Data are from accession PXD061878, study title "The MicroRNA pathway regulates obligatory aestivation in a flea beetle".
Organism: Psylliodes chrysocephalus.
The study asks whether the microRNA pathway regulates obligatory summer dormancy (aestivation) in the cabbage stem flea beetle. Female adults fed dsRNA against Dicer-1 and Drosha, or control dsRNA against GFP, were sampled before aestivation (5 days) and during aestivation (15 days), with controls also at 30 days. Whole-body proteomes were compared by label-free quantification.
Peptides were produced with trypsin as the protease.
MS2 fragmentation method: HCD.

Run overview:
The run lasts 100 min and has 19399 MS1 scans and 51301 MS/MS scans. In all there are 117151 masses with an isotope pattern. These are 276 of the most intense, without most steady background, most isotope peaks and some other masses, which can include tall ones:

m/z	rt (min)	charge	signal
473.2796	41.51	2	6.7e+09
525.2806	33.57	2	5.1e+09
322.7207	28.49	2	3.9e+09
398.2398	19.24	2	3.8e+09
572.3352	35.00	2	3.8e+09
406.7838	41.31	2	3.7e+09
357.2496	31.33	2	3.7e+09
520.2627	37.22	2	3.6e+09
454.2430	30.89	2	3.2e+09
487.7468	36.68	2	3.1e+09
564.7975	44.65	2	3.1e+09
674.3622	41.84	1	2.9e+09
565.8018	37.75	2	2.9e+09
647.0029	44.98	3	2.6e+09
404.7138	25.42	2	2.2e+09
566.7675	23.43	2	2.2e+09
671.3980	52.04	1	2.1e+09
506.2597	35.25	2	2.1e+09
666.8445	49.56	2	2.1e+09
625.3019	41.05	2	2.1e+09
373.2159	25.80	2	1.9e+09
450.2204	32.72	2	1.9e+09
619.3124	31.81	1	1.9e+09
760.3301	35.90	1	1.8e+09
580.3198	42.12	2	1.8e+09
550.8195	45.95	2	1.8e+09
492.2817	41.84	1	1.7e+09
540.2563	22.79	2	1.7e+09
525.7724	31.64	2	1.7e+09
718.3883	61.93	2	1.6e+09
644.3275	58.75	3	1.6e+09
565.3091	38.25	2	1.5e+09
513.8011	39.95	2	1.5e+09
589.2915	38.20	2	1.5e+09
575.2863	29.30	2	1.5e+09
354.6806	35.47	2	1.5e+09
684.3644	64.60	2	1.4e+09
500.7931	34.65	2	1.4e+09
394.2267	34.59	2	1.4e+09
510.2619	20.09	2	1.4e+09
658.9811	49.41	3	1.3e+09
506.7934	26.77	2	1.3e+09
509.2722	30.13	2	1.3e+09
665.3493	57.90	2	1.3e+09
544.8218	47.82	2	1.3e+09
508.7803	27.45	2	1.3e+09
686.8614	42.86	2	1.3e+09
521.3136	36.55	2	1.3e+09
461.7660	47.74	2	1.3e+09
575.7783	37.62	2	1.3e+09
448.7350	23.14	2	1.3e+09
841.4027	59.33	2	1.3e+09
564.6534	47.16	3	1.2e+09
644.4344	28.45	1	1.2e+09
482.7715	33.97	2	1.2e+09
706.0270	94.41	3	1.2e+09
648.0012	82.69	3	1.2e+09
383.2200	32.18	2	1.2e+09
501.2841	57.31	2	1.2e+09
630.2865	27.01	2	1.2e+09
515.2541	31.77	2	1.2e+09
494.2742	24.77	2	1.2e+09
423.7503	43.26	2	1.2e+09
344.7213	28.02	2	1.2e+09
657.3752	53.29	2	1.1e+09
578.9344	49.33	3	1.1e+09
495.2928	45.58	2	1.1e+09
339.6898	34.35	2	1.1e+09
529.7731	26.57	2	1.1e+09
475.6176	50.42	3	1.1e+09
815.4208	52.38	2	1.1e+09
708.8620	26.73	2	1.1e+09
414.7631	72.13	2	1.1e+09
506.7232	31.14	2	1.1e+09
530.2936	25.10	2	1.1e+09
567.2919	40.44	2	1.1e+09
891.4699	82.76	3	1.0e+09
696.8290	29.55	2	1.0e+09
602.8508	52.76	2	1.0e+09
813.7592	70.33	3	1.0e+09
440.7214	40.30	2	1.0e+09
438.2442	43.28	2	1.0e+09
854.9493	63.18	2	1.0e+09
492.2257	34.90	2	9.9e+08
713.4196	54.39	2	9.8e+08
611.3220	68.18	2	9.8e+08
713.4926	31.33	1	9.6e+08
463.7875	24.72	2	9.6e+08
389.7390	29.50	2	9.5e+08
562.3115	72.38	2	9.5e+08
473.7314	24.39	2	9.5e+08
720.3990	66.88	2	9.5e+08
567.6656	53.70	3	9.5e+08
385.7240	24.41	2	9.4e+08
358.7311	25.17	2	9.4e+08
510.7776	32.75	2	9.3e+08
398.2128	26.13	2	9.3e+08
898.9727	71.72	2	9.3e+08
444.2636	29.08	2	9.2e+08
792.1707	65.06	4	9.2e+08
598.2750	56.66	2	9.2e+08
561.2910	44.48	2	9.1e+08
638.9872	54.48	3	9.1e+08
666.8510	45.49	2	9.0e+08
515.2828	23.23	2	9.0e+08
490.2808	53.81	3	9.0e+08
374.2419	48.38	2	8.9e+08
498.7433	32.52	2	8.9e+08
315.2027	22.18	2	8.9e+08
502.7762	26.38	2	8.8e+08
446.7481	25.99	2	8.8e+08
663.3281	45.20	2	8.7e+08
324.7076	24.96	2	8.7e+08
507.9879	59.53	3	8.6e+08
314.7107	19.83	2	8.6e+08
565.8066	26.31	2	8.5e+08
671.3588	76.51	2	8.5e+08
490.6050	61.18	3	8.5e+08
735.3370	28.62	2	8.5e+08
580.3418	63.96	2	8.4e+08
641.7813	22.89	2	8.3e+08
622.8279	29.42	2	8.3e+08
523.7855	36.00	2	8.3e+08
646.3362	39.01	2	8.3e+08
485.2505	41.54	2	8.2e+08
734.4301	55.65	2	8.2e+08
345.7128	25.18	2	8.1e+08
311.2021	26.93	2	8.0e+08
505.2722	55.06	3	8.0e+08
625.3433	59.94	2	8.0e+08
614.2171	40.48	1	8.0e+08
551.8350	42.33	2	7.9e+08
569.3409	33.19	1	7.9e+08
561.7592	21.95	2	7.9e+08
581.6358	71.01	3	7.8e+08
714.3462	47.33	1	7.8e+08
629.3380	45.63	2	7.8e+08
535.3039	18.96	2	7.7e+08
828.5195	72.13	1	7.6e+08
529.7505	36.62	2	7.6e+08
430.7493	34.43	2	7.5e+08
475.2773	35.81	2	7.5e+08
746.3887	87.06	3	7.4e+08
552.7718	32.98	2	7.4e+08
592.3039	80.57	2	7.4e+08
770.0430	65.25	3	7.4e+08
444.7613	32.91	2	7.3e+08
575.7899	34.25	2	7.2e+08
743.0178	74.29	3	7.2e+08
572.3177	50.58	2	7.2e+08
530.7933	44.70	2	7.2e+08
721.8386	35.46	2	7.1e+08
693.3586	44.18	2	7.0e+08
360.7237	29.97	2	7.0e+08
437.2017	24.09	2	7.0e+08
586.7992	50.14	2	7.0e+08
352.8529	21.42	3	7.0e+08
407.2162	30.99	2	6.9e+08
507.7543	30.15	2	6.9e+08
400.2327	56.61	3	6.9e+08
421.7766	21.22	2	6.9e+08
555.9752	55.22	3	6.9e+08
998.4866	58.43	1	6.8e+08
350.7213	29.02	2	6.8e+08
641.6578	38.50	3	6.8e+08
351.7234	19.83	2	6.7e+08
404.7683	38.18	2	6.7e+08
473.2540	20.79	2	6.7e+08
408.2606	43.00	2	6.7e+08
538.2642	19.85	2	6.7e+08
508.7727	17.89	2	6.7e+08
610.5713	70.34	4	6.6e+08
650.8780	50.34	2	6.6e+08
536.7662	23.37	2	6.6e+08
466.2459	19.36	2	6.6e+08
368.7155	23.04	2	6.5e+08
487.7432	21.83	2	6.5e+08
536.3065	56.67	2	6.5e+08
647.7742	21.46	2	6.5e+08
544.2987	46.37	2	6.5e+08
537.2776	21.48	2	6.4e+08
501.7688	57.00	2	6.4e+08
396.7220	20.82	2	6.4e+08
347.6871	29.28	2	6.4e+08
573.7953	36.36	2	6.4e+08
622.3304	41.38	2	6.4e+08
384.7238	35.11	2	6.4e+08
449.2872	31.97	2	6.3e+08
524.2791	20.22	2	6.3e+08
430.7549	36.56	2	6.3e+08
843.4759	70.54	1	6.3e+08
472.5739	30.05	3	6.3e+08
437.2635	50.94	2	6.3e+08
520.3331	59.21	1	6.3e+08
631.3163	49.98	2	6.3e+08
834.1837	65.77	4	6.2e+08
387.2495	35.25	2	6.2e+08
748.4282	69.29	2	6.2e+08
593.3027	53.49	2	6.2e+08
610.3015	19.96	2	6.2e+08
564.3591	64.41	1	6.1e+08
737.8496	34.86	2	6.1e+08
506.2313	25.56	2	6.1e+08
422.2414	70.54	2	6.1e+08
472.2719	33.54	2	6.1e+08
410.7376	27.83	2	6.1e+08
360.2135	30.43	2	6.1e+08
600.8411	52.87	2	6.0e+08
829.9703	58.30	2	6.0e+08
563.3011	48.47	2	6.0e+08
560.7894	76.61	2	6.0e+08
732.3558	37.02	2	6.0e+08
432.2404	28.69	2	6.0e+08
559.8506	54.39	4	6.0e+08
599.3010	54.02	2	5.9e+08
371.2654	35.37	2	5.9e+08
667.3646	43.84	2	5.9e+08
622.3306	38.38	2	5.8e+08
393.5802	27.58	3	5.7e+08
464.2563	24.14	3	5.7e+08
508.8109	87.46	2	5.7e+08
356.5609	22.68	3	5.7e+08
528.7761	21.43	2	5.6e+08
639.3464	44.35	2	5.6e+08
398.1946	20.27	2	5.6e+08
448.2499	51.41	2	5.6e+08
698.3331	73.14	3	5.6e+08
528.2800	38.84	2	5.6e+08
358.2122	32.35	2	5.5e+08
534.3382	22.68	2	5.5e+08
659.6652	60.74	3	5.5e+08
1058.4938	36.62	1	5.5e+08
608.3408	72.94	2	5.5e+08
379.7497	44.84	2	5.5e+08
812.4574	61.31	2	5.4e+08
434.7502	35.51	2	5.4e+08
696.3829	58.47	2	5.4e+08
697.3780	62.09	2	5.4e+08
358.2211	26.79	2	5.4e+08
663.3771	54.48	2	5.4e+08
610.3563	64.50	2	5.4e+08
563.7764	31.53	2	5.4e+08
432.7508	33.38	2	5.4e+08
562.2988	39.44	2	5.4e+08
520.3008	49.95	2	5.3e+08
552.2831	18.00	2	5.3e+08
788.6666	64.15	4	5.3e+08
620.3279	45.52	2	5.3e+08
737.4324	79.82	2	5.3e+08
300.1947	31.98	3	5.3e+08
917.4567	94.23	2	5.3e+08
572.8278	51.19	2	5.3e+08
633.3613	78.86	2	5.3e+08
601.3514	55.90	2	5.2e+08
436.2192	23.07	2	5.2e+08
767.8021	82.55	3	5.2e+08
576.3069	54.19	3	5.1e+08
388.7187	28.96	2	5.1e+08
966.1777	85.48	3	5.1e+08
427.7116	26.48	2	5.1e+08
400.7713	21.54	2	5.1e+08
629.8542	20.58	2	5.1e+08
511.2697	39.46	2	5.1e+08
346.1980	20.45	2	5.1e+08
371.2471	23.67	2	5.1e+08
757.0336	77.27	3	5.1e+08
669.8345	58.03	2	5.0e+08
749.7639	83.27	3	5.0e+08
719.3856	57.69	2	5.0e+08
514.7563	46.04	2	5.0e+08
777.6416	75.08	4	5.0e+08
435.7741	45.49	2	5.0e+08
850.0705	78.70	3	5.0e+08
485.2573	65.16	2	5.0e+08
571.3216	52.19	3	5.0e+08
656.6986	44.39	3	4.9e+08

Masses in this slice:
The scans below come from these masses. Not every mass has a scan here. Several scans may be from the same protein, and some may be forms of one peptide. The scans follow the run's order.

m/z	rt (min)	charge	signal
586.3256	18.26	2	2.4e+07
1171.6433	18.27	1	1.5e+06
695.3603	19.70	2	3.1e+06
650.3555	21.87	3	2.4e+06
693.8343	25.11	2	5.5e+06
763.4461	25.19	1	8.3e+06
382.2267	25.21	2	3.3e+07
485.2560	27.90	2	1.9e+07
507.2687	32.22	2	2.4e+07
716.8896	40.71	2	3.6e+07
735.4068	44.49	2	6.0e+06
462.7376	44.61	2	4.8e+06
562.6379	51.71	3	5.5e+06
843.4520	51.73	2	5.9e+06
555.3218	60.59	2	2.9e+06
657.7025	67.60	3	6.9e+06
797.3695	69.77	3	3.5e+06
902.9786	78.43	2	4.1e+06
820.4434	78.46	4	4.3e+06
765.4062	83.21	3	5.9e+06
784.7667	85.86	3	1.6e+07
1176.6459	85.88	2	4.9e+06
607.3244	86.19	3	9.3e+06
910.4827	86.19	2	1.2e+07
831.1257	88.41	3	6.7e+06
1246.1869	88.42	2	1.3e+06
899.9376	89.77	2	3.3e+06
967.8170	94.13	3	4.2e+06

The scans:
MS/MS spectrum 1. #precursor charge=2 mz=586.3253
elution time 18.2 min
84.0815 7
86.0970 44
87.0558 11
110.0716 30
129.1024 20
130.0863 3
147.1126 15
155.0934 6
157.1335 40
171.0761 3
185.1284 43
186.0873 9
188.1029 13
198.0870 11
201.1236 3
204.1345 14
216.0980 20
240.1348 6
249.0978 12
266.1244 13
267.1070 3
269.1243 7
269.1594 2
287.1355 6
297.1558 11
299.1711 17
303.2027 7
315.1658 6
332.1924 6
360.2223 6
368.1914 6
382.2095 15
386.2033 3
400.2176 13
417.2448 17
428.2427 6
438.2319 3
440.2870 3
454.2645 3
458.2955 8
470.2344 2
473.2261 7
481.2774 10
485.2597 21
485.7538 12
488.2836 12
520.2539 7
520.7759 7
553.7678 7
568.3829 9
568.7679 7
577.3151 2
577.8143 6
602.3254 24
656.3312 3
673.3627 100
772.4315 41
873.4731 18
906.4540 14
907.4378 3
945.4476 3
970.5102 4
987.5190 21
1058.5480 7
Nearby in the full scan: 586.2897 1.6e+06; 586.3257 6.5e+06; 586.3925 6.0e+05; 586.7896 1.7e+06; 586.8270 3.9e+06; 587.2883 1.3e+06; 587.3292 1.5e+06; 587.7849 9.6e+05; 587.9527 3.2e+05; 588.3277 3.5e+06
Sequence: LANTVANAGGVGK (confidence 99%)
Annotated peaks:
  673.3627 y8
  86.0970 L/I immonium
  185.1284 b2
  772.4315 y9
  157.1335 a2
  602.3254 y7
  987.5190 y11
  485.2597 y11-H2O(2+)
  129.1024 y1-H2O
  216.0980 internal NT
  873.4731 y10
  299.1711 b3
  417.2448 y5
  147.1126 y1
  382.2095 b4-H2O
  204.1345 y2
  400.2176 b4
  188.1029 internal NT-CO
  488.2836 y6
  485.7538 y11-NH3(2+)
  198.0870 internal NT-H2O
  297.1558 internal NTV-H2O
  87.0558 N immonium
  481.2774 b5-H2O
  186.0873 internal AN
  269.1243 internal ANT-H2O
  303.2027 y3
  84.0815 K-NH3 immonium
  1058.5480 y12
  520.7759 y12-H2O(2+)
  315.1658 internal NTV
  577.8143 precursor-NH3(2+)
  360.2223 y4
  287.1355 internal ANT
  201.1236 internal TV
  656.3312 y8-NH3
  386.2033 internal ANTV
  130.0863 y1-NH3
  577.3151 precursor-H2O(2+)

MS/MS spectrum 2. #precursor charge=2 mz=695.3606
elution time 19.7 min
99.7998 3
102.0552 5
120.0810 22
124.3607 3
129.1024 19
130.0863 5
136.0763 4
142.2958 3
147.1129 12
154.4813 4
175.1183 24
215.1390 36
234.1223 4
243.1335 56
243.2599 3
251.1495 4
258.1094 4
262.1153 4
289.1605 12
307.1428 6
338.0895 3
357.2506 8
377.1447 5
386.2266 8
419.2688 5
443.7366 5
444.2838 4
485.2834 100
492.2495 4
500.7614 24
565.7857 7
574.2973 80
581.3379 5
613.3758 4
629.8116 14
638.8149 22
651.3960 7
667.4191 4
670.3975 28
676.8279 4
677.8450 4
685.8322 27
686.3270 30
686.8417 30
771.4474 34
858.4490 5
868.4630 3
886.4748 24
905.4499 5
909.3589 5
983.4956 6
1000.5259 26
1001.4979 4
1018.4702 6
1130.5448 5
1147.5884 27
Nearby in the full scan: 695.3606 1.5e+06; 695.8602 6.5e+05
Sequence: LEFNDTGKPVNR (confidence 75%)
Annotated peaks:
  485.2834 y4
  574.2973 y10(2+)
  243.1335 b2
  215.1390 a2
  771.4474 y7
  686.8417 precursor-NH3(2+)
  670.3975 y6
  1147.5884 y10
  1000.5259 y9
  886.4748 y8
  175.1183 y1
  500.7614 y9(2+)
  638.8149 y11(2+)
  120.0810 F immonium
  629.8116 y11-H2O(2+)
  289.1605 y2
  386.2266 y7(2+)
  565.7857 y10-NH3(2+)
  983.4956 y9-NH3
  1130.5448 y10-NH3
  377.1447 internal FND
  102.0552 E immonium
  443.7366 y8(2+)
  492.2495 y9-NH3(2+)
  613.3758 y5
  868.4630 y8-H2O

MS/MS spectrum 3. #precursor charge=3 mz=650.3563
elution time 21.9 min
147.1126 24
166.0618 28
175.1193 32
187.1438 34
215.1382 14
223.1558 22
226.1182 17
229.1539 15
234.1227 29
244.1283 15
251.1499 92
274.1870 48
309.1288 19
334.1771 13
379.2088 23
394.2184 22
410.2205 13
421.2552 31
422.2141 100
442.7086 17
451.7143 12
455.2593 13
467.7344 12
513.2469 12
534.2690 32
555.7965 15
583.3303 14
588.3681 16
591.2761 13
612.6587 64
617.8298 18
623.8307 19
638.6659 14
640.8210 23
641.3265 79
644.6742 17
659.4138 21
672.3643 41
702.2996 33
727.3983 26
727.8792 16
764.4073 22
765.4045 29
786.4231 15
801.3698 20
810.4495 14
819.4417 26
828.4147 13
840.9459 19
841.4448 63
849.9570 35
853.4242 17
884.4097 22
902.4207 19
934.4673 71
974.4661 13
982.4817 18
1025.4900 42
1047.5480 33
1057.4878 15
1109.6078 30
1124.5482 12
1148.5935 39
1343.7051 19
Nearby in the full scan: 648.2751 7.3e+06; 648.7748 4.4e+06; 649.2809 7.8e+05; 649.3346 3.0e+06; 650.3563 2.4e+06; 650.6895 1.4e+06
Sequence: LHQVQPHGEINLHTGIR (confidence 99%)
Annotated peaks:
  251.1499 b2
  612.6587 y16(3+)
  841.4448 y15-NH3(2+)
  672.3643 y12(2+)
  849.9570 y15(2+)
  534.2690 internal PHGEI
  175.1193 y1
  1109.6078 y10
  727.3983 y13-H2O(2+)
  379.2088 b3
  223.1558 a2
  840.9459 y15-H2O(2+)
  1343.7051 y12
  623.8307 y11(2+)
  644.6742 precursor-NH3(3+)
  727.8792 y13-NH3(2+)
  583.3303 y5
  810.4495 y7

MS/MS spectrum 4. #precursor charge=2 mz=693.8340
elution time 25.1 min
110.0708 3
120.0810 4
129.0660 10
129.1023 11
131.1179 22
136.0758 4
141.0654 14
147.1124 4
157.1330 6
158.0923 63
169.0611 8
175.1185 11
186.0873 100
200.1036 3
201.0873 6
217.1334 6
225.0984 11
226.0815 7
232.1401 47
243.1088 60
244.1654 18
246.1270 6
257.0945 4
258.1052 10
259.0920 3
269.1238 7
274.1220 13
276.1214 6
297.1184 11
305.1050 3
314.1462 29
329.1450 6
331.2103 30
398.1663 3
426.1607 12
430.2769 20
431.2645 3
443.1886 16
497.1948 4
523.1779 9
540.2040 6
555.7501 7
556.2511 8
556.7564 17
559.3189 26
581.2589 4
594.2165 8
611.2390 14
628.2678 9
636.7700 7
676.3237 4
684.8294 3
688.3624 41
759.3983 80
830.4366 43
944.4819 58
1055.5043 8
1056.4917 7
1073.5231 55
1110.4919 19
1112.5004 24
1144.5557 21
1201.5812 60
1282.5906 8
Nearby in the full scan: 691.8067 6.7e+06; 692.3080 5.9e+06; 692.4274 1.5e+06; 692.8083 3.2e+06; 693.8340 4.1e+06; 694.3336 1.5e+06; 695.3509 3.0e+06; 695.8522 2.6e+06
Sequence: NAGAENAAEEVVGR (confidence 99%)
Annotated peaks:
  186.0873 b2
  759.3983 y7
  158.0923 a2
  243.1088 b3
  1201.5812 y12
  944.4819 y9
  1073.5231 y10
  232.1401 y2
  830.4366 y8
  688.3624 y6
  331.2103 y3
  314.1462 b4
  559.3189 y5
  1144.5557 y11
  430.2769 y4
  443.1886 b5
  611.2390 b7-NH3
  426.1607 b5-NH3
  175.1185 y1
  225.0984 b3-H2O
  297.1184 b4-NH3
  129.0660 internal AG
  628.2678 b7
  169.0611 b2-NH3
  1055.5043 y10-H2O
  226.0815 b3-NH3
  1056.4917 y10-NH3
  540.2040 b6-NH3
  329.1450 internal AGAE
  201.0873 internal AE
  684.8294 precursor-H2O(2+)
  200.1036 internal AGA
  259.0920 internal EE

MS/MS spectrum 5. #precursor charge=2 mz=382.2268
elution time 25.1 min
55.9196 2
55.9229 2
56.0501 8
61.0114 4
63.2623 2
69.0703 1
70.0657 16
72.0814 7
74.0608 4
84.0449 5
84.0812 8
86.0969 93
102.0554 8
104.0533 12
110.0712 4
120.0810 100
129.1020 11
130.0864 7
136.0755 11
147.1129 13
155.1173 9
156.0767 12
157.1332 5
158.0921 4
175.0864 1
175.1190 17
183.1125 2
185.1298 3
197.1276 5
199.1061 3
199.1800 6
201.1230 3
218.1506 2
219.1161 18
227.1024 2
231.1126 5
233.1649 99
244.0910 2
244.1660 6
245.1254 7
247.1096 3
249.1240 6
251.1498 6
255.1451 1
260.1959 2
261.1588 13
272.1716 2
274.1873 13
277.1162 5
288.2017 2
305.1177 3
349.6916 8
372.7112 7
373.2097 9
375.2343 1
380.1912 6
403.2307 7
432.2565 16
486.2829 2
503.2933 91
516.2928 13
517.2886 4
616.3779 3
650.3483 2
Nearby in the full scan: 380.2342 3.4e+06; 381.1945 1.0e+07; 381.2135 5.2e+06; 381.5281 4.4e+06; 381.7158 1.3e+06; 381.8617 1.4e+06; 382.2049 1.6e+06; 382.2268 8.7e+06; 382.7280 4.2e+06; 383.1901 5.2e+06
Sequence: FIAGISR (confidence 95%)
Annotated peaks:
  120.0810 F immonium
  233.1649 a2
  86.0969 L/I immonium
  503.2933 y5
  175.1190 y1
  432.2565 y4
  261.1588 b2
  245.1254 y2-NH3
  157.1332 internal IA-CO
  158.0921 y1-NH3
  616.3779 y6
  201.1230 internal IS
  185.1298 internal IA
  183.1125 internal IS-H2O
  375.2343 y3

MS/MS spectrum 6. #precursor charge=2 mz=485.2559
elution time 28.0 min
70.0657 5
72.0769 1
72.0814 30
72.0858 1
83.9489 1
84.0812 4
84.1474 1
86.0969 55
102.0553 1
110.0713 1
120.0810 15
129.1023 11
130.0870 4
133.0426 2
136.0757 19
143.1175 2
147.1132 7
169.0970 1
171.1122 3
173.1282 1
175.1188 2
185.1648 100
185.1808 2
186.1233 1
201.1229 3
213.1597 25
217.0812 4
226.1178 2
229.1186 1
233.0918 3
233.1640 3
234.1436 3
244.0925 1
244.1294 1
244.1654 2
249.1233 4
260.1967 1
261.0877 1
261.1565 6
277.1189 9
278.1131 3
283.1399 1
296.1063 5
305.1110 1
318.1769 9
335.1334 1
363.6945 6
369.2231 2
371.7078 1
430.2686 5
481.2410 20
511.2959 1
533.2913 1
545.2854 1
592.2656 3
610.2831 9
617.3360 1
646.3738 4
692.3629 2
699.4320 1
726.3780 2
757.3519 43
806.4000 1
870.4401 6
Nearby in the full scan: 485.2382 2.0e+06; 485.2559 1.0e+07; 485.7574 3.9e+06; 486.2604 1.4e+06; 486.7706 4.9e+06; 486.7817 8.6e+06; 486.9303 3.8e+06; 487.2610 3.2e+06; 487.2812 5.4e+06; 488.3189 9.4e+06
Sequence: VIFEYGNK (confidence 99%)
Annotated peaks:
  185.1648 a2
  86.0969 L/I immonium
  757.3519 y6
  72.0814 V immonium
  213.1597 b2
  481.2410 y4
  136.0757 Y immonium
  120.0810 F immonium
  129.1023 y1-H2O
  318.1769 y3
  277.1189 internal FE
  610.2831 y5
  147.1132 y1
  261.1565 y2
  870.4401 y7
  84.0812 K-NH3 immonium
  249.1233 internal FE-CO
  130.0870 y1-NH3
  244.1294 y2-NH3
  102.0553 E immonium
  335.1334 internal YGN

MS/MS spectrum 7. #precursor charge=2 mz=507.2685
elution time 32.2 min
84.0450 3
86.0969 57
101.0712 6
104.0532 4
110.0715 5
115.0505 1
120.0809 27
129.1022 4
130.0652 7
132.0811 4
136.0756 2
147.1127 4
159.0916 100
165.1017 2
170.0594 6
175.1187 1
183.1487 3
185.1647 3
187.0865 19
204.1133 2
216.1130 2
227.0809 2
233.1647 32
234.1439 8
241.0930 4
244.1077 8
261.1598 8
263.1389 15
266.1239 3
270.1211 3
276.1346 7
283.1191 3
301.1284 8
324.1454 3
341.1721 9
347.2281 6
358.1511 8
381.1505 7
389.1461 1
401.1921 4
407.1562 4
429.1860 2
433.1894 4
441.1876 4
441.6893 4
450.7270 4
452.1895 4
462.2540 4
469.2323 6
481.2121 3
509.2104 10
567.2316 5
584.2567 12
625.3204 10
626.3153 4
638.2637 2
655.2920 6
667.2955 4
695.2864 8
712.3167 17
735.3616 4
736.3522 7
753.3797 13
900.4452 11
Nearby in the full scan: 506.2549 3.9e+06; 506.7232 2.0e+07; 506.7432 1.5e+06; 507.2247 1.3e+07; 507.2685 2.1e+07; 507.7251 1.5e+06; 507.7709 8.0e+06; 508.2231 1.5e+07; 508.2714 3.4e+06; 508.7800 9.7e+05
Sequence: IFQYDISK (confidence 99%)
Annotated peaks:
  86.0969 L/I immonium
  233.1647 a2
  120.0809 F immonium
  753.3797 y6
  900.4452 y7
  625.3204 y5
  234.1439 y2
  261.1598 b2
  736.3522 y6-NH3
  101.0712 Q immonium
  347.2281 y3
  407.1562 internal QYD
  450.7270 y7(2+)
  129.1022 y1-H2O
  462.2540 y4
  735.3616 y6-H2O
  147.1127 y1
  84.0450 Q-NH3 immonium
  136.0756 Y immonium

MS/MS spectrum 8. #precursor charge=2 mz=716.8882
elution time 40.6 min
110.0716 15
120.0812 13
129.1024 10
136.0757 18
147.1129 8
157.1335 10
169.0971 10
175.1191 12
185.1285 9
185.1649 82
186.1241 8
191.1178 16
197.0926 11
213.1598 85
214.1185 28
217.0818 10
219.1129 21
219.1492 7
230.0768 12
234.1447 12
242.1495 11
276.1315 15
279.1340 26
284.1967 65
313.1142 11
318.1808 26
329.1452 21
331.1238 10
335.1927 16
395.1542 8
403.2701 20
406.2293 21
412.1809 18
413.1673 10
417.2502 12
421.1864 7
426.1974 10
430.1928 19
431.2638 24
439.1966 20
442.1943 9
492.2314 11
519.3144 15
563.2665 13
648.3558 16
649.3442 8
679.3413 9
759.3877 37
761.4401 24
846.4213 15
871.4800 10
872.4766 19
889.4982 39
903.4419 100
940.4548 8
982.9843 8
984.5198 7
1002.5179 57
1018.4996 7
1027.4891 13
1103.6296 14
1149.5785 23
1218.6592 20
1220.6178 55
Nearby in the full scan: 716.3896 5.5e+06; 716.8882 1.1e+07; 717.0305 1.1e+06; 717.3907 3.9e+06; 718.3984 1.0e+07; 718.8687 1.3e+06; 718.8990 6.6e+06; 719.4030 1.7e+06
Sequence: IVAFVGSPVASEEK (confidence 99%)
Annotated peaks:
  903.4419 y9
  213.1598 b2
  185.1649 a2
  284.1967 b3
  1002.5179 y10
  1220.6178 y12
  759.3877 y7
  318.1808 internal VAF
  431.2638 b4
  1149.5785 y11
  219.1129 internal AF
  403.2701 a4
  191.1178 internal AF-CO
  846.4213 y8
  563.2665 y5
  120.0812 F immonium
  417.2502 internal VAFV
  492.2314 y4
  129.1024 y1-H2O
  217.0818 internal SE
  147.1129 y1
Probable co-eluting peptide: VNDTIQLEIATSK (2+), giving b2 214.1185, y2 234.1447, b3 329.1452, y3 335.1927, y4 406.2293, b4 430.1928, y5 519.3144, y6 648.3558, y7 761.4401, y8 889.4982, y10 1103.6296, y11 1218.6592

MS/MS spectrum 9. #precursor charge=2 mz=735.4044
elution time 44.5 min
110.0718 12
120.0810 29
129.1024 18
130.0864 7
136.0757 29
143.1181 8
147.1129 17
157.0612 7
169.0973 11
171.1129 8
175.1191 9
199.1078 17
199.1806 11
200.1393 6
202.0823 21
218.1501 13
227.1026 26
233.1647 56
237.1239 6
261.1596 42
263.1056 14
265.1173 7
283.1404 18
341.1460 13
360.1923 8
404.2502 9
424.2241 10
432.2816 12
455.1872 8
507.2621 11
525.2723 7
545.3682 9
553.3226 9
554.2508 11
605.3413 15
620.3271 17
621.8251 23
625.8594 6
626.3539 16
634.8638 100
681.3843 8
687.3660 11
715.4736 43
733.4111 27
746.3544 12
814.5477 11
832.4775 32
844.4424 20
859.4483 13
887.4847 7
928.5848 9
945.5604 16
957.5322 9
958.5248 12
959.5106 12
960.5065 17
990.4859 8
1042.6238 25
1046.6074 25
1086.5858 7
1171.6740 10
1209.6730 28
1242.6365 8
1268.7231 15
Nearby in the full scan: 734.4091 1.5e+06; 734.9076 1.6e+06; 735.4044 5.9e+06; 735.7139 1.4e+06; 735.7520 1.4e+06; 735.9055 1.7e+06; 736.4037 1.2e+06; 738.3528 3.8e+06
Sequence: SNPENNVGLLTLAK (confidence 99%)
Annotated peaks:
  634.8638 y12(2+)
  715.4736 y7
  1042.6238 y10
  202.0823 b2
  129.1024 y1-H2O
  147.1129 y1
  626.3539 y12-NH3(2+)
  1268.7231 y12
  341.1460 internal NPE
  218.1501 y2
  432.2816 y4
  814.5477 y8
  1171.6740 y11
  928.5848 y9
  545.3682 y5
  455.1872 internal NPEN
  130.0864 y1-NH3
  200.1393 y2-H2O
  625.8594 y12-H2O(2+)

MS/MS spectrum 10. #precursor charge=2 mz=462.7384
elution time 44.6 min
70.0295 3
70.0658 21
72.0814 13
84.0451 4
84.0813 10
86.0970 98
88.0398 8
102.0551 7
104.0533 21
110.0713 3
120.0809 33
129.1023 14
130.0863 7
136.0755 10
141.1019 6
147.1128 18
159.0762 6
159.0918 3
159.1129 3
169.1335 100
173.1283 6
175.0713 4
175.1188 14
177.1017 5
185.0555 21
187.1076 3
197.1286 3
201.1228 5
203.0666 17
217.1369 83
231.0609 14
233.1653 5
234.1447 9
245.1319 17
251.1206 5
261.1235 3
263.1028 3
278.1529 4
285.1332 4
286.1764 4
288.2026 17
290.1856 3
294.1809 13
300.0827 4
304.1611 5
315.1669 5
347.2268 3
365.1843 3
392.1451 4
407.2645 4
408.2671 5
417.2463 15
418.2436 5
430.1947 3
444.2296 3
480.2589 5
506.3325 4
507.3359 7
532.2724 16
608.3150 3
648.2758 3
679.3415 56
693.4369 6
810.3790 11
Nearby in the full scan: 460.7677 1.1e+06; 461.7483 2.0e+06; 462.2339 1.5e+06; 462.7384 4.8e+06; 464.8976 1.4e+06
Sequence: LMFDELR isolated at M+1 (confidence 99%)
Annotated peaks:
  86.0970 L/I immonium
  217.1369 a2
  679.3415 y5
  120.0809 F immonium
  104.0533 M immonium
  245.1319 b2
  288.2026 y2
  532.2724 y4
  417.2463 y3
  175.1188 y1
  810.3790 y6
  88.0398 D immonium
  102.0551 E immonium
  392.1451 internal FDE
  84.0451 E-H2O immonium
  263.1028 internal FD

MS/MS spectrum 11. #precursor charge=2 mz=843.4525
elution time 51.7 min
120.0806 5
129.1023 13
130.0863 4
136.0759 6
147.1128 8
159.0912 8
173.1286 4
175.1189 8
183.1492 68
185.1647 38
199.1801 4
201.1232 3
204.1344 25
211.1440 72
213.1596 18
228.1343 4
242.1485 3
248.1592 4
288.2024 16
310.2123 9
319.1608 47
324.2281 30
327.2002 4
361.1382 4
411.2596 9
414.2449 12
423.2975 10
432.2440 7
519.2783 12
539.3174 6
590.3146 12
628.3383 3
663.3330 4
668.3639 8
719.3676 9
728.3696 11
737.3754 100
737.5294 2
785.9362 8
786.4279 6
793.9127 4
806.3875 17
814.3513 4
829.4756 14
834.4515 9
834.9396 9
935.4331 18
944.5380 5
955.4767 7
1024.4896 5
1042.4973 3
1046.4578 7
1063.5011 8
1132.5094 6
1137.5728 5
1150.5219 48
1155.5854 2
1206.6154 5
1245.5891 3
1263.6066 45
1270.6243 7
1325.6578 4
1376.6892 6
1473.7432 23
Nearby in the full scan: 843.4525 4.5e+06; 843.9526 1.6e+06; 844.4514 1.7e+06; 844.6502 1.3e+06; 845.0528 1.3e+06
Sequence: VIPILSQESEASIN(deam)GK (confidence 99%)
Annotated peaks:
  737.3754 y14(2+)
  211.1440 internal IP
  183.1492 internal IP-CO
  1150.5219 y11
  319.1608 y3
  1263.6066 y12
  185.1647 a2
  324.2281 internal IPI
  204.1344 y2
  1473.7432 y14
  935.4331 y9
  213.1596 b2
  806.3875 y8
  129.1023 y1-H2O
  519.2783 y5
  590.3146 y6
  728.3696 y14-H2O(2+)
  423.2975 b4
  411.2596 internal PILS
  310.2123 b3
  834.4515 precursor-H2O(2+)
  834.9396 precursor-NH3(2+)
  147.1128 y1
  668.3639 internal PILSQE
  432.2440 y4
  1046.4578 y10-NH3
  1376.6892 y13
  539.3174 internal PILSQ
  1132.5094 y11-H2O
  130.0863 y1-NH3
  793.9127 y15(2+)
  173.1286 internal LS-CO
  201.1232 internal LS
  1245.5891 y12-H2O

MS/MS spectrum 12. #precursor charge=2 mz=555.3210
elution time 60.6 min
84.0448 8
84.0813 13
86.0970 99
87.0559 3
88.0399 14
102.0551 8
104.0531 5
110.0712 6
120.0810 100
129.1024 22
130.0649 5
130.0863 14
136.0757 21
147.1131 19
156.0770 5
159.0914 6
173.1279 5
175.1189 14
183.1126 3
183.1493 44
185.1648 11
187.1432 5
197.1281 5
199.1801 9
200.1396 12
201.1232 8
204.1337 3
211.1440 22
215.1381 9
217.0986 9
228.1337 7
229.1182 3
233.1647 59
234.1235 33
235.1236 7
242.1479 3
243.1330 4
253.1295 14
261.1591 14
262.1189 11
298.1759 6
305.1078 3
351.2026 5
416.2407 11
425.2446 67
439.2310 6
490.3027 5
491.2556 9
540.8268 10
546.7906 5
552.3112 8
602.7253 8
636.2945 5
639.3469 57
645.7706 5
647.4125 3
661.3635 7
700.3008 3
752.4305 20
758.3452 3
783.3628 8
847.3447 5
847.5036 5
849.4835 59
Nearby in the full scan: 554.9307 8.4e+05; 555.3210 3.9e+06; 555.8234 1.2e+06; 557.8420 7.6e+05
Sequence: LFPLSLYTR (confidence 99%)
Annotated peaks:
  120.0810 F immonium
  86.0970 L/I immonium
  425.2446 y7(2+)
  233.1647 a2
  849.4835 y7
  639.3469 y5
  183.1493 internal PL-CO
  211.1440 internal PL
  136.0757 Y immonium
  752.4305 y6
  175.1189 y1
  261.1591 b2
  416.2407 y7-H2O(2+)
  201.1232 internal LS
  552.3112 y4
  439.2310 y3
  298.1759 internal PLS
  173.1279 internal LS-CO
  183.1126 internal LS-H2O

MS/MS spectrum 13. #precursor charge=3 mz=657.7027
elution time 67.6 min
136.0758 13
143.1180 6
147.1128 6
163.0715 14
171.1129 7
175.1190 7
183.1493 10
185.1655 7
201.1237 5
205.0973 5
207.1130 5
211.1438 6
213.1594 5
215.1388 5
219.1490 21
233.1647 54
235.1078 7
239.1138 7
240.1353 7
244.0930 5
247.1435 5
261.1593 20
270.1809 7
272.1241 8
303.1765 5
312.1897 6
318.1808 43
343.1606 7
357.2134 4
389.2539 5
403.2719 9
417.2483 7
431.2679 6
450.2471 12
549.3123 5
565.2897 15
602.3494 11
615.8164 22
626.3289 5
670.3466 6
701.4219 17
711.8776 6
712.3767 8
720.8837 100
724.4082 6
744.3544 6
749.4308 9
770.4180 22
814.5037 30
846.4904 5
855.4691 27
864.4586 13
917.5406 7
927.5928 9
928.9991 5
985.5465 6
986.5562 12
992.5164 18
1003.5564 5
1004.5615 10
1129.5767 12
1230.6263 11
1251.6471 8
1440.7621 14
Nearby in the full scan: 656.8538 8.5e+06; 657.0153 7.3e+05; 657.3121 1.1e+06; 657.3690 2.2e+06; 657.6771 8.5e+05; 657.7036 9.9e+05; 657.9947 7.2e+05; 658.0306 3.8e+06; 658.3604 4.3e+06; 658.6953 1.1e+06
Sequence: LFGLVPITHQDSLVFAGR isolated at M+1 (confidence 99%)
Annotated peaks:
  720.8837 y13(2+)
  233.1647 a2
  318.1808 b3
  855.4691 y16(2+)
  770.4180 y14(2+)
  615.8164 y11(2+)
  219.1490 internal VF-CO
  261.1593 b2
  992.5164 y9
  565.2897 y10(2+)
  1440.7621 y13
  864.4586 y8
  450.2471 y4
  1129.5767 y10
  1230.6263 y11
  183.1493 internal PI-CO
  749.4308 y7
  403.2719 a4
  712.3767 y13-NH3(2+)
  171.1129 internal GL
  417.2483 internal FGLV
  185.1655 internal LV-CO
  175.1190 y1
  239.1138 internal TH
  270.1809 internal GLV
  985.5465 precursor(2+)
  211.1438 internal PI
  711.8776 y13-H2O(2+)
  143.1180 internal GL-CO
  431.2679 b4
  312.1897 internal PIT
  247.1435 internal VF
  549.3123 y5
  244.0930 internal QD
  215.1388 internal IT
  928.9991 y17(2+)
  201.1237 internal SL
  303.1765 y3
  213.1594 internal LV
  205.0973 internal FG

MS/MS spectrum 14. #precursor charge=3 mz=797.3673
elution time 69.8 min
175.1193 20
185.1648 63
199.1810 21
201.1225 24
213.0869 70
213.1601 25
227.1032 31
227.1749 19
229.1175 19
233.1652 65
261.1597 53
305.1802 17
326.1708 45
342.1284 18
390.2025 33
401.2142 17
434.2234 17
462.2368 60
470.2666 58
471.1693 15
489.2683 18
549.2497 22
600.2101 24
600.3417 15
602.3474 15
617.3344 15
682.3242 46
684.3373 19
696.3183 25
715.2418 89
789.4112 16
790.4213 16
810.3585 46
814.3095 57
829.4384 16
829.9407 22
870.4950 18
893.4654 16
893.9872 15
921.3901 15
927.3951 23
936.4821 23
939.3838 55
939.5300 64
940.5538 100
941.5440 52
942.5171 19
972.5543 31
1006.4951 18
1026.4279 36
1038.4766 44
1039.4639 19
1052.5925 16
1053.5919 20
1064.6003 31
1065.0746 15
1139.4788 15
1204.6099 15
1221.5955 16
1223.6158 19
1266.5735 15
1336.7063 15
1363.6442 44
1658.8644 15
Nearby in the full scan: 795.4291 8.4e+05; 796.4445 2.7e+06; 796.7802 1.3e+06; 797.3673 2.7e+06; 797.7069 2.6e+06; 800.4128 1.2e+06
Sequence: IVPEDEEDVPDLVENFDEASK isolated at M+1 (confidence 99%)
Annotated peaks:
  715.2418 internal PEDEED
  185.1648 a2
  682.3242 y12(2+)
  810.3585 y7
  326.1708 internal VPE
  1038.4766 y9
  1363.6442 y12
  696.3183 y6
  213.1601 b2
  600.2101 internal PEDEE
  927.3951 b8
  549.2497 y5
  342.1284 internal PED
  305.1802 y3
  434.2234 y4
  1266.5735 y11
  921.3901 y8-H2O
  471.1693 internal PEDE

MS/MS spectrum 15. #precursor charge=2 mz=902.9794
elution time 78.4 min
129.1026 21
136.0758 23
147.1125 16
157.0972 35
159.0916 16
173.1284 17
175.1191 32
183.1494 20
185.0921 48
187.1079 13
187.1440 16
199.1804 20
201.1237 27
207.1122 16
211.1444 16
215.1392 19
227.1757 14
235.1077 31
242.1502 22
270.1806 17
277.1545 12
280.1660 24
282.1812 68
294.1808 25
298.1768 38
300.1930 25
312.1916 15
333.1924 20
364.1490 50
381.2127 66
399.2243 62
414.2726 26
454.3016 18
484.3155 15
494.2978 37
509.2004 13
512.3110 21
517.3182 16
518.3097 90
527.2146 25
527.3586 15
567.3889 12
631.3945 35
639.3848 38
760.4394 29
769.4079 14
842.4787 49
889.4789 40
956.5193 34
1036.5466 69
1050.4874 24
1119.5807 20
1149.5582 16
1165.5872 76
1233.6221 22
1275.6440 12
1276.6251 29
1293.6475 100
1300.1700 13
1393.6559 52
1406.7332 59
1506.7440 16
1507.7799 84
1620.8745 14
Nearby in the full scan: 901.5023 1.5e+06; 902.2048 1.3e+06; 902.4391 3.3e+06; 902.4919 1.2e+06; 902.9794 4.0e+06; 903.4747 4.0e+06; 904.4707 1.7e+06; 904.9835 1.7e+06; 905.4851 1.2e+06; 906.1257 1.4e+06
Sequence: SPITLQEFEELPFVR (confidence 99%)
Annotated peaks:
  1293.6475 y10
  518.3097 y4
  1507.7799 y12
  1165.5872 y9
  1036.5466 y8
  381.2127 b4-H2O
  399.2243 b4
  1406.7332 y11
  185.0921 b2
  889.4789 y7
  298.1768 b3
  494.2978 b5-H2O
  157.0972 a2
  631.3945 y5
  175.1191 y1
  1276.6251 y10-NH3
  760.4394 y6
  294.1808 internal PIT-H2O
  280.1660 b3-H2O
  242.1502 internal LQ
  512.3110 b5
  183.1494 internal PI-CO
  215.1392 internal IT
  270.1806 a3
  211.1444 internal PI
  187.1440 internal IT-CO
  312.1916 internal PIT
  484.3155 a5
  769.4079 b7
  1620.8745 y13
  1275.6440 y10-H2O

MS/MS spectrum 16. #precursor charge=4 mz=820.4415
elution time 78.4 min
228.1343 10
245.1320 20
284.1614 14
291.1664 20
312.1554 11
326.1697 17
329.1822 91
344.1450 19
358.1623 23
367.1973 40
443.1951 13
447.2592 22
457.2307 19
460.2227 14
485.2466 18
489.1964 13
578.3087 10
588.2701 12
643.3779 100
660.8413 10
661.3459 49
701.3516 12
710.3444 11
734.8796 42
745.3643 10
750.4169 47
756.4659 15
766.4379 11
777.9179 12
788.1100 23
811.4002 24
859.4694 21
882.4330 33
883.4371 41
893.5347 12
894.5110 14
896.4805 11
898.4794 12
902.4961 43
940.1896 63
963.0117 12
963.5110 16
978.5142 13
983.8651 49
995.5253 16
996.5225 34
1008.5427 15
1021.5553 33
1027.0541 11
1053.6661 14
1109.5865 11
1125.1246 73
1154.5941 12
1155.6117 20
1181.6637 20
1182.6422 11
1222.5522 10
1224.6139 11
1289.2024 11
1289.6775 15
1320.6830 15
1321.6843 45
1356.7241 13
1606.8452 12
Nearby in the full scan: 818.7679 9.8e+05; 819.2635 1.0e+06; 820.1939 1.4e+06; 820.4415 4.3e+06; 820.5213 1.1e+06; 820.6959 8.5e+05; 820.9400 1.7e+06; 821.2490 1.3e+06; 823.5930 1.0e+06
Sequence: TNLMLEDVLPVKEQLAQSLFDHIPVGVGSK isolated at M+1 (confidence 98%)
Annotated peaks:
  643.3779 y7
  329.1822 b3
  1125.1246 y21(2+)
  940.1896 y26(3+)
  983.8651 y27(3+)
  750.4169 y21(3+)
  902.4961 y25(3+)
  996.5225 b27(3+)
  1021.5553 y28(3+)
  358.1623 internal LED
  788.1100 y22(3+)
  447.2592 y5
  859.4694 y24(3+)
  291.1664 y3
  245.1320 internal LM
  1181.6637 y22(2+)
  1155.6117 y11
  344.1450 internal EDV
  457.2307 internal LEDV
  963.5110 b26(3+)
  1008.5427 y10
  756.4659 y8
  460.2227 b4
  443.1951 b4-NH3
  963.0117 y18(2+)
  898.4794 y17(2+)
  893.5347 y9
  777.9179 y15(2+)
  1027.0541 y19(2+)
  312.1554 b3-NH3
  228.1343 internal NL
  578.3087 y11(2+)

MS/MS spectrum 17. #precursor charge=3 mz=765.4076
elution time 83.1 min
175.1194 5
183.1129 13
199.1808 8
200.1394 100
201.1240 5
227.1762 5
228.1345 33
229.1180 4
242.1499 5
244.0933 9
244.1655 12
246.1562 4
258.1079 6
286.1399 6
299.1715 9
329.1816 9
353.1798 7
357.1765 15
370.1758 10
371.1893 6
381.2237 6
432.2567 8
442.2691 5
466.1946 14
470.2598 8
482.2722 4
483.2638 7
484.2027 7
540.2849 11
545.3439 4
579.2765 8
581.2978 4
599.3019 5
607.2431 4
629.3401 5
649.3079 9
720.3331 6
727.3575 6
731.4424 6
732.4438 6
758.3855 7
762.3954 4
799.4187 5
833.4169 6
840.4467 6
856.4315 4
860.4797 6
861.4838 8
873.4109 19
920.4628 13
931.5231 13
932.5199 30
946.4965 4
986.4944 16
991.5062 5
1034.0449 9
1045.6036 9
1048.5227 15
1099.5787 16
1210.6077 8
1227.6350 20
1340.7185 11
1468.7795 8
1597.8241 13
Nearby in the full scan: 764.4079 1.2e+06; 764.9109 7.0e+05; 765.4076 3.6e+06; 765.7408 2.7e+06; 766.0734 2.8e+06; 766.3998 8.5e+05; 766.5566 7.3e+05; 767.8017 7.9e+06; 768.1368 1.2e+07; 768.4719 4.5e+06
Sequence: NIAGDLIEQIQLIDEFTHPK (confidence 99%)
Annotated peaks:
  200.1394 a2
  228.1345 b2
  1227.6350 y10
  873.4109 y7
  986.4944 y8
  1099.5787 y9
  357.1765 internal IAGD
  1597.8241 y13
  244.1655 y2
  1340.7185 y11
  244.0933 internal AGD
  1034.0449 y18(2+)
  299.1715 b3
  199.1808 internal LI-CO
  470.2598 internal QLID
  1210.6077 y10-NH3
  1468.7795 y12
  758.3855 y6
  381.2237 y3
  258.1079 internal EQ
  286.1399 internal GDL
  629.3401 y5
  227.1762 internal LI
  201.1240 internal DL-CO
  799.4187 y13(2+)
  242.1499 internal QI
  229.1180 internal DL
  482.2722 y4

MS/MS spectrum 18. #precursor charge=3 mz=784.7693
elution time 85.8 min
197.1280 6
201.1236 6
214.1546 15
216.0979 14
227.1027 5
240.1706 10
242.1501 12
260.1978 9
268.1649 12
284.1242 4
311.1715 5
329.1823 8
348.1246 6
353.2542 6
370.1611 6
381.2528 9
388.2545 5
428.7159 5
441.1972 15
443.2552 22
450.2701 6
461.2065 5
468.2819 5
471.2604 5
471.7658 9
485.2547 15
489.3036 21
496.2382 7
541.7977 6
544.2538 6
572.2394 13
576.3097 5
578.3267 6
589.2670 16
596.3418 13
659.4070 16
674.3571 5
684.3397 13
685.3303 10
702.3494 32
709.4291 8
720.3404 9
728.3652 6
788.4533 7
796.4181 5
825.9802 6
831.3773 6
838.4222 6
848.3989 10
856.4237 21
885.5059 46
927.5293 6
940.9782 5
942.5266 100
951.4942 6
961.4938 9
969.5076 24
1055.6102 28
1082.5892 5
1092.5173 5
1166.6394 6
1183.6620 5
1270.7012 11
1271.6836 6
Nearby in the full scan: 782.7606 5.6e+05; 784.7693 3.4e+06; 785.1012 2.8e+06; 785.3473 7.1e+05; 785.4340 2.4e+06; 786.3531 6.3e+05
Sequence: QITDMLPGILSQLGPEGITQLK (confidence 99%)
Annotated peaks:
  942.5266 y9
  885.5059 y8
  702.3494 b6
  1055.6102 y10
  969.5076 b9
  443.2552 y8(2+)
  856.4237 b8
  489.3036 y4
  659.4070 y6
  589.2670 b5
  441.1972 b4-NH3
  214.1546 a2
  216.0979 internal SQ
  596.3418 internal PGILSQ
  684.3397 b6-H2O
  572.2394 b5-NH3
  268.1649 internal LPG
  242.1501 b2
  1270.7012 y12
  685.3303 b6-NH3
  260.1978 y2
  381.2528 internal LPGI
  471.7658 y9(2+)
  329.1823 internal LSQ
  788.4533 y7
  348.1246 internal TDM
  201.1236 internal LS
  825.9802 y16(2+)
  951.4942 b9-H2O
  838.4222 b8-H2O
  1166.6394 y11-NH3
  674.3571 a6
  311.1715 internal LSQ-H2O
  388.2545 y3
  1183.6620 y11
  461.2065 internal ITDM
  1082.5892 b10
  227.1027 internal PE
  468.2819 internal PGILS
  284.1242 internal GPE

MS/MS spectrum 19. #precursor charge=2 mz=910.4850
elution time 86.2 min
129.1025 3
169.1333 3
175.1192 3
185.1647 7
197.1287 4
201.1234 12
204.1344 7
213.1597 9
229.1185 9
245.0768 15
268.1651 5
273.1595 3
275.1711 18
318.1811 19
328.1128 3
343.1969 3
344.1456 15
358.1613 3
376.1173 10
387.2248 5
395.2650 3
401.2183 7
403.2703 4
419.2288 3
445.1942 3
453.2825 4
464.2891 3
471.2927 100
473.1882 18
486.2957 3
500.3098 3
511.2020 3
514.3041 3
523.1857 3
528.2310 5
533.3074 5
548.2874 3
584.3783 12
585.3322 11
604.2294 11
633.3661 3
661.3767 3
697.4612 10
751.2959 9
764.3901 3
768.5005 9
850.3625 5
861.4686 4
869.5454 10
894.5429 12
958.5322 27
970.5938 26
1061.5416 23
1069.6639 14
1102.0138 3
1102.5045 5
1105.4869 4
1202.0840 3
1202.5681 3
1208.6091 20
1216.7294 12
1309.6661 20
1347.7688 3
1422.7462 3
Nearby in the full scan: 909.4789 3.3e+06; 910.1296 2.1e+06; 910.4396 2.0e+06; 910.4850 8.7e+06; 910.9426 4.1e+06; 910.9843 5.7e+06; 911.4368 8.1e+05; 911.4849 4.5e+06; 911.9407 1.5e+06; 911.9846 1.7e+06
Sequence: DLDEMFVTTALIPVAGK (confidence 90%)
Annotated peaks:
  471.2927 y5
  970.5938 y10
  473.1882 b4
  275.1711 y3
  344.1456 b3
  245.0768 internal DE
  1069.6639 y11
  201.1234 a2
  584.3783 y6
  1216.7294 y12
  604.2294 b5
  697.4612 y7
  869.5454 y9
  376.1173 internal DEM
  229.1185 b2
  768.5005 y8
  751.2959 b6
  204.1344 y2
  850.3625 b7
  387.2248 internal TTAL
  268.1651 internal PVA
  1105.4869 b10-H2O
  197.1287 internal PV
  395.2650 internal ALIP
  169.1333 internal PV-CO
  523.1857 internal DEMF
  358.1613 internal LDE
  445.1942 a4
  1347.7688 y13
  129.1025 y1-H2O

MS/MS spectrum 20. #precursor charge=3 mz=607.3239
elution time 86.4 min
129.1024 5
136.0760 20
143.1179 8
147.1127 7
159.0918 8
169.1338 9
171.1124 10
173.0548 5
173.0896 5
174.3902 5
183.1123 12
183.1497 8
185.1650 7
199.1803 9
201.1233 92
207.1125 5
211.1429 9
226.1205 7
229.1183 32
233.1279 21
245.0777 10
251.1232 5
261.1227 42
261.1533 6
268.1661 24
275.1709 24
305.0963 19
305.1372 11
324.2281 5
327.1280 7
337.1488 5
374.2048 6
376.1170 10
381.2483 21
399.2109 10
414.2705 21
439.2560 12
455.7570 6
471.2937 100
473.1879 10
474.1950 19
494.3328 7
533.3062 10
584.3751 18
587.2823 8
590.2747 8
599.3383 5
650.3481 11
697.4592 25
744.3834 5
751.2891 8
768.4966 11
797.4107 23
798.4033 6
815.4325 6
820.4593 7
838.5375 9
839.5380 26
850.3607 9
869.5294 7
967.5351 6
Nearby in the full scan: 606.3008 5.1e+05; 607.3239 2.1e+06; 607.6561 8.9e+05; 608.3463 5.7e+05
The same neutral mass as scan 19, in a different charge state and at about the same time. The peaks in common include scan 19's b4, b6, b7, y3, y5, y6, y7 and y8.
Sequence: DLDEMFVTTALIPVAGK (confidence 99%)
Annotated peaks:
  471.2937 y5
  201.1233 a2
  229.1183 b2
  697.4592 y7
  268.1661 internal PVA
  275.1709 y3
  381.2483 internal IPVA
  584.3751 y6
  768.4966 y8
  473.1879 b4
  376.1170 internal DEM
  850.3607 b7
  751.2891 b6
  147.1127 y1
  129.1024 y1-H2O
  324.2281 internal LIP

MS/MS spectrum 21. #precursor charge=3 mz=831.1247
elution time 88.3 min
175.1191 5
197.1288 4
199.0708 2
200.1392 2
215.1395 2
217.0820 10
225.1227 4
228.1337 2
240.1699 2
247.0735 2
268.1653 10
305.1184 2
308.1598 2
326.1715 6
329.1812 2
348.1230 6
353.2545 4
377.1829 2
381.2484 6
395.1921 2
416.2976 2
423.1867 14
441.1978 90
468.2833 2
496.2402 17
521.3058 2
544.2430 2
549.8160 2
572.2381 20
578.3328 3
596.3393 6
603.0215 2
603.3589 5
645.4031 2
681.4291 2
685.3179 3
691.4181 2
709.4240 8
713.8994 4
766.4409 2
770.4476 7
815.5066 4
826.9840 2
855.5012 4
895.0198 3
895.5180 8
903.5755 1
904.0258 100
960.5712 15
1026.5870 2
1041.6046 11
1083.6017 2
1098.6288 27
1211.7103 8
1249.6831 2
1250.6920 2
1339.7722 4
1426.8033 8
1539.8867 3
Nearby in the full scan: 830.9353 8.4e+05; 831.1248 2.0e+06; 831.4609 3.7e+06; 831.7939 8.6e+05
Sequence: (pyro)-QITDMLPGILSQLGPEGITQLKR (confidence 99%)
Annotated peaks:
  904.0258 y17(2+)
  441.1978 b4
  1098.6288 y10
  572.2381 b5
  960.5712 y18(2+)
  423.1867 b4-H2O
  1041.6046 y9
  217.0820 internal TD
  268.1653 internal LPG
  1211.7103 y11
  1426.8033 y13
  895.5180 y17-NH3(2+)
  770.4476 y14(2+)
  326.1715 b3
  381.2484 internal LPGI
  348.1230 internal TDM
  596.3393 internal PGILSQ
  175.1191 y1
  1339.7722 y12
  815.5066 y7
  713.8994 y13(2+)
  197.1288 a2
  225.1227 b2
  855.5012 y16(2+)
  685.3179 b6
  895.0198 y17-H2O(2+)
  1539.8867 y14
  645.4031 y5
  199.0708 internal TD-H2O
  308.1598 b3-H2O
  544.2430 a5
  200.1392 y3-NH3(2+)
  549.8160 y10(2+)
  468.2833 internal PGILS
  1083.6017 y20(2+)
  247.0735 internal DM
  826.9840 y15(2+)
  329.1812 internal LSQ
  521.3058 y9(2+)
  416.2976 y3
  215.1395 internal IT

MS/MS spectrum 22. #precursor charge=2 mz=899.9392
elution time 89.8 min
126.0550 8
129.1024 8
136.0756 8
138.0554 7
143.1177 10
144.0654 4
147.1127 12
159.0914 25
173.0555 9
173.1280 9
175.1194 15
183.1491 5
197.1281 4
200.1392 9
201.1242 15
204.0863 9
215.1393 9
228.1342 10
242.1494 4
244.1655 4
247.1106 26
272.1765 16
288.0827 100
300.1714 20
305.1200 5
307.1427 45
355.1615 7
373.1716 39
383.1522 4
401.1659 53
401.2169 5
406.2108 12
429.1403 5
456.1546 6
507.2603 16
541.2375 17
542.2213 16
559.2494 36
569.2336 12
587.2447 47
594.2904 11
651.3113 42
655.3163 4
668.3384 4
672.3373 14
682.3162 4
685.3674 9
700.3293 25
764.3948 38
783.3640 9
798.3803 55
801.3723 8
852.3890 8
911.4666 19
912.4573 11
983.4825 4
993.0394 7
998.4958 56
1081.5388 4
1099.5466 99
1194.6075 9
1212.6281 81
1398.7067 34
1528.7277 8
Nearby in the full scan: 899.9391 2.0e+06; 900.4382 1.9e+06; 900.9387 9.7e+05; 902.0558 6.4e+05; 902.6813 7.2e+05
Sequence: N(deam)GDLWLTSIFGSTVC(cam)K (confidence 99%)
Annotated peaks:
  288.0827 b3
  1099.5466 y10
  1212.6281 y11
  998.4958 y9
  798.3803 y7
  401.1659 b4
  587.2447 b5
  307.1427 y2
  651.3113 y6
  373.1716 a4
  559.2494 a5
  1398.7067 y12
  159.0914 W immonium
  700.3293 b6
  300.1714 internal LW
  911.4666 y8
  507.2603 y4
  272.1765 internal LW-CO
  201.1242 internal SI
  672.3373 a6
  406.2108 y3
  147.1127 y1
  569.2336 b5-H2O
  594.2904 y5
  783.3640 b7-H2O
  1194.6075 y11-H2O
  173.0555 b2
  215.1393 internal LT
  173.1280 internal SI-CO
  801.3723 b7
  129.1024 y1-H2O
  401.2169 internal WLT
  197.1281 internal LT-H2O
  983.4825 b9-H2O
  1081.5388 y10-H2O
  383.1522 b4-H2O
  682.3162 b6-H2O

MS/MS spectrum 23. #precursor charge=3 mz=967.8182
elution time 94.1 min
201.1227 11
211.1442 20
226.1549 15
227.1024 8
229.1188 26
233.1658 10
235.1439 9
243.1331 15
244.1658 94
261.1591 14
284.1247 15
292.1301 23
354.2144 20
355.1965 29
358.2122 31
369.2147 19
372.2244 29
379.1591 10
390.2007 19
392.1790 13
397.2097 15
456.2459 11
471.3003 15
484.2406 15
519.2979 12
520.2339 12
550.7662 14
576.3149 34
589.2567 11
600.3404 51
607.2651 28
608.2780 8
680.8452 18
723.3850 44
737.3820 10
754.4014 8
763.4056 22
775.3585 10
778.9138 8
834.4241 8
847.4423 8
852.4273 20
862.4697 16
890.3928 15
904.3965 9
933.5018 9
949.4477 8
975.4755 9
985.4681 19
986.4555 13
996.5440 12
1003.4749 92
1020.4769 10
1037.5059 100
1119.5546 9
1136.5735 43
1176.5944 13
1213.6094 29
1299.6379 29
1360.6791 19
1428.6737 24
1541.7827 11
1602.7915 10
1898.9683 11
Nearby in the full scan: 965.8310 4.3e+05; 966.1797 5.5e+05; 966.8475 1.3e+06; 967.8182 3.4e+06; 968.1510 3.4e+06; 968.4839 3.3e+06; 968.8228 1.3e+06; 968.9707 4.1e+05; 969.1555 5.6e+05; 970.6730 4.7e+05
Sequence: VEYQSPEGIPIFLEYVANEFGFQPK (confidence 99%)
Annotated peaks:
  1037.5059 y9
  244.1658 y2
  1003.4749 b9
  600.3404 internal PIFLE
  723.3850 y6
  1136.5735 y10
  576.3149 y5
  358.2122 internal PIF
  1299.6379 y11
  355.1965 y3-NH3
  1213.6094 b11
  372.2244 y3
  229.1188 b2
  1428.6737 y12
  292.1301 internal YQ
  763.4056 internal PIFLEY
  211.1442 internal IP
  852.4273 y7
  354.2144 y3-H2O
  1360.6791 b12
  985.4681 b9-H2O
  390.2007 internal FLE
  243.1331 internal LE
  471.3003 internal IPIF
  284.1247 internal PEG
  226.1549 y2-H2O
  890.3928 b8
  397.2097 internal PEGI
  261.1591 internal IF
  986.4555 b9-NH3
  392.1790 b3
  519.2979 y4
  589.2567 b5-H2O
  201.1227 a2
  1898.9683 y16
  1020.4769 y9-NH3
  379.1591 internal YQS
  1602.7915 b14
  233.1658 internal IF-CO
  975.4755 a9
  1119.5546 y10-NH3
  227.1024 internal PE
  949.4477 y8-NH3
  834.4241 y7-H2O

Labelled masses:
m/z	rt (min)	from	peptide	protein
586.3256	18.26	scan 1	LANTVANAGGVGK	Transcription factor BTF3 (A0A9P0GMB0)
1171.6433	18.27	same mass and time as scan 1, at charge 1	LANTVANAGGVGK	Transcription factor BTF3 (A0A9P0GMB0)
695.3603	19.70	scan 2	LEFNDTGKPVNR (uncertain)	-
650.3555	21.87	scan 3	LHQVQPHGEINLHTGIR	26S proteasome non-ATPase regulatory subunit 4 (A0A9P0CSQ2)
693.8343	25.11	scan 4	NAGAENAAEEVVGR	Uncharacterized protein (A0A9P0G7L7)
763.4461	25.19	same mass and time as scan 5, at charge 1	FIAGISR	SMP-30/Gluconolactonase/LRE-like region domain-containing protein (A0A9P0GCT3)
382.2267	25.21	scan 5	FIAGISR	SMP-30/Gluconolactonase/LRE-like region domain-containing protein (A0A9P0GCT3)
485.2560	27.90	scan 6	VIFEYGNK	SMP-30/Gluconolactonase/LRE-like region domain-containing protein (A0A9P0GCT3)
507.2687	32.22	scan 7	IFQYDISK	SMP-30/Gluconolactonase/LRE-like region domain-containing protein (A0A9P0GCT3)
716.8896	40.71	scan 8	IVAFVGSPVASEEK	26S proteasome non-ATPase regulatory subunit 4 (A0A9P0CSQ2)
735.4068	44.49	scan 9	SNPENNVGLLTLAK	26S proteasome non-ATPase regulatory subunit 4 (A0A9P0CSQ2)
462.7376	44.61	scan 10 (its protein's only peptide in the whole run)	LMFDELR isolated at M+1	RNA-splicing ligase RtcB homolog (A0A9P0CDR0) (rests on one peptide)
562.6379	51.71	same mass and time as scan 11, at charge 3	VIPILSQESEASIN(deam)GK	Uncharacterized protein (A0A9P0G7L7)
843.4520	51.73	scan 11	VIPILSQESEASIN(deam)GK	Uncharacterized protein (A0A9P0G7L7)
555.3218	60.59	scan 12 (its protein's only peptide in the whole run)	LFPLSLYTR	Carboxylesterase type B domain-containing protein (A0A9P0DAQ5) (rests on one peptide)
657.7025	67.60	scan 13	LFGLVPITHQDSLVFAGR isolated at M+1	LIM zinc-binding domain-containing protein (A0A9P0CG62)
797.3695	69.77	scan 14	IVPEDEEDVPDLVENFDEASK isolated at M+1	Transcription factor BTF3 (A0A9P0GMB0)
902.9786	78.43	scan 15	SPITLQEFEELPFVR	LIM zinc-binding domain-containing protein (A0A9P0CG62)
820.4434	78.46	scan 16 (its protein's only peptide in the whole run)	TNLMLEDVLPVKEQLAQSLFDHIPVGVGSK isolated at M+1	RNA-splicing ligase RtcB homolog (A0A9P0CDR0) (rests on one peptide)
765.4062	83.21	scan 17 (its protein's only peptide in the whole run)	NIAGDLIEQIQLIDEFTHPK	Phenylalanine--tRNA ligase, mitochondrial (A0A9P0D5E7) (rests on one peptide)
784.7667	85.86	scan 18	QITDMLPGILSQLGPEGITQLK	Transcription factor BTF3 (A0A9P0GMB0)
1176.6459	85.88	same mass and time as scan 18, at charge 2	QITDMLPGILSQLGPEGITQLK	Transcription factor BTF3 (A0A9P0GMB0)
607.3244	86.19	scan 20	DLDEMFVTTALIPVAGK	SMP-30/Gluconolactonase/LRE-like region domain-containing protein (A0A9P0GCT3)
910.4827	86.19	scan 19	DLDEMFVTTALIPVAGK	SMP-30/Gluconolactonase/LRE-like region domain-containing protein (A0A9P0GCT3)
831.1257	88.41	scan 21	(pyro)-QITDMLPGILSQLGPEGITQLKR	Transcription factor BTF3 (A0A9P0GMB0)
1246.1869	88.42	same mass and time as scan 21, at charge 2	(pyro)-QITDMLPGILSQLGPEGITQLKR	Transcription factor BTF3 (A0A9P0GMB0)
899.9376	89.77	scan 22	N(deam)GDLWLTSIFGSTVC(cam)K	SMP-30/Gluconolactonase/LRE-like region domain-containing protein (A0A9P0GCT3)
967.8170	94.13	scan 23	VEYQSPEGIPIFLEYVANEFGFQPK	Uncharacterized protein (A0A9P0G7L7)

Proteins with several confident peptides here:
- Scans 1, 14, 18 and 21: 4 peptides of Transcription factor BTF3 (PSYICH_LOCUS15410, A0A9P0GMB0). These scans cover residues 93-149 of its 163 residues.
- Scans 3, 8 and 9: 3 peptides of 26S proteasome non-ATPase regulatory subunit 4 (PSYICH_LOCUS8444, A0A9P0CSQ2). These scans cover residues 43-56, 74-90 and 108-121 of its 379 residues.
- Scans 4, 11 and 23: 3 peptides of Uncharacterized protein (PSYICH_LOCUS3861, A0A9P0G7L7). These scans cover residues 25-40 and 61-99 of its 147 residues.
- Scans 5, 6, 7, 19, 20 and 22: 5 peptides of SMP-30/Gluconolactonase/LRE-like region domain-containing protein (PSYICH_LOCUS5848, A0A9P0GCT3). These scans cover residues 11-17, 123-130, 139-146, 159-174 and 202-218 of its 245 residues.
- Scans 10 and 16: 2 peptides of RNA-splicing ligase RtcB homolog (PSYICH_LOCUS1867, A0A9P0CDR0). These scans cover residues 46-52 and 130-159 of its 506 residues.
- Scans 13 and 15: 2 peptides of LIM zinc-binding domain-containing protein (PSYICH_LOCUS2982, A0A9P0CG62). These scans cover residues 555-569 and 714-731 of its 821 residues.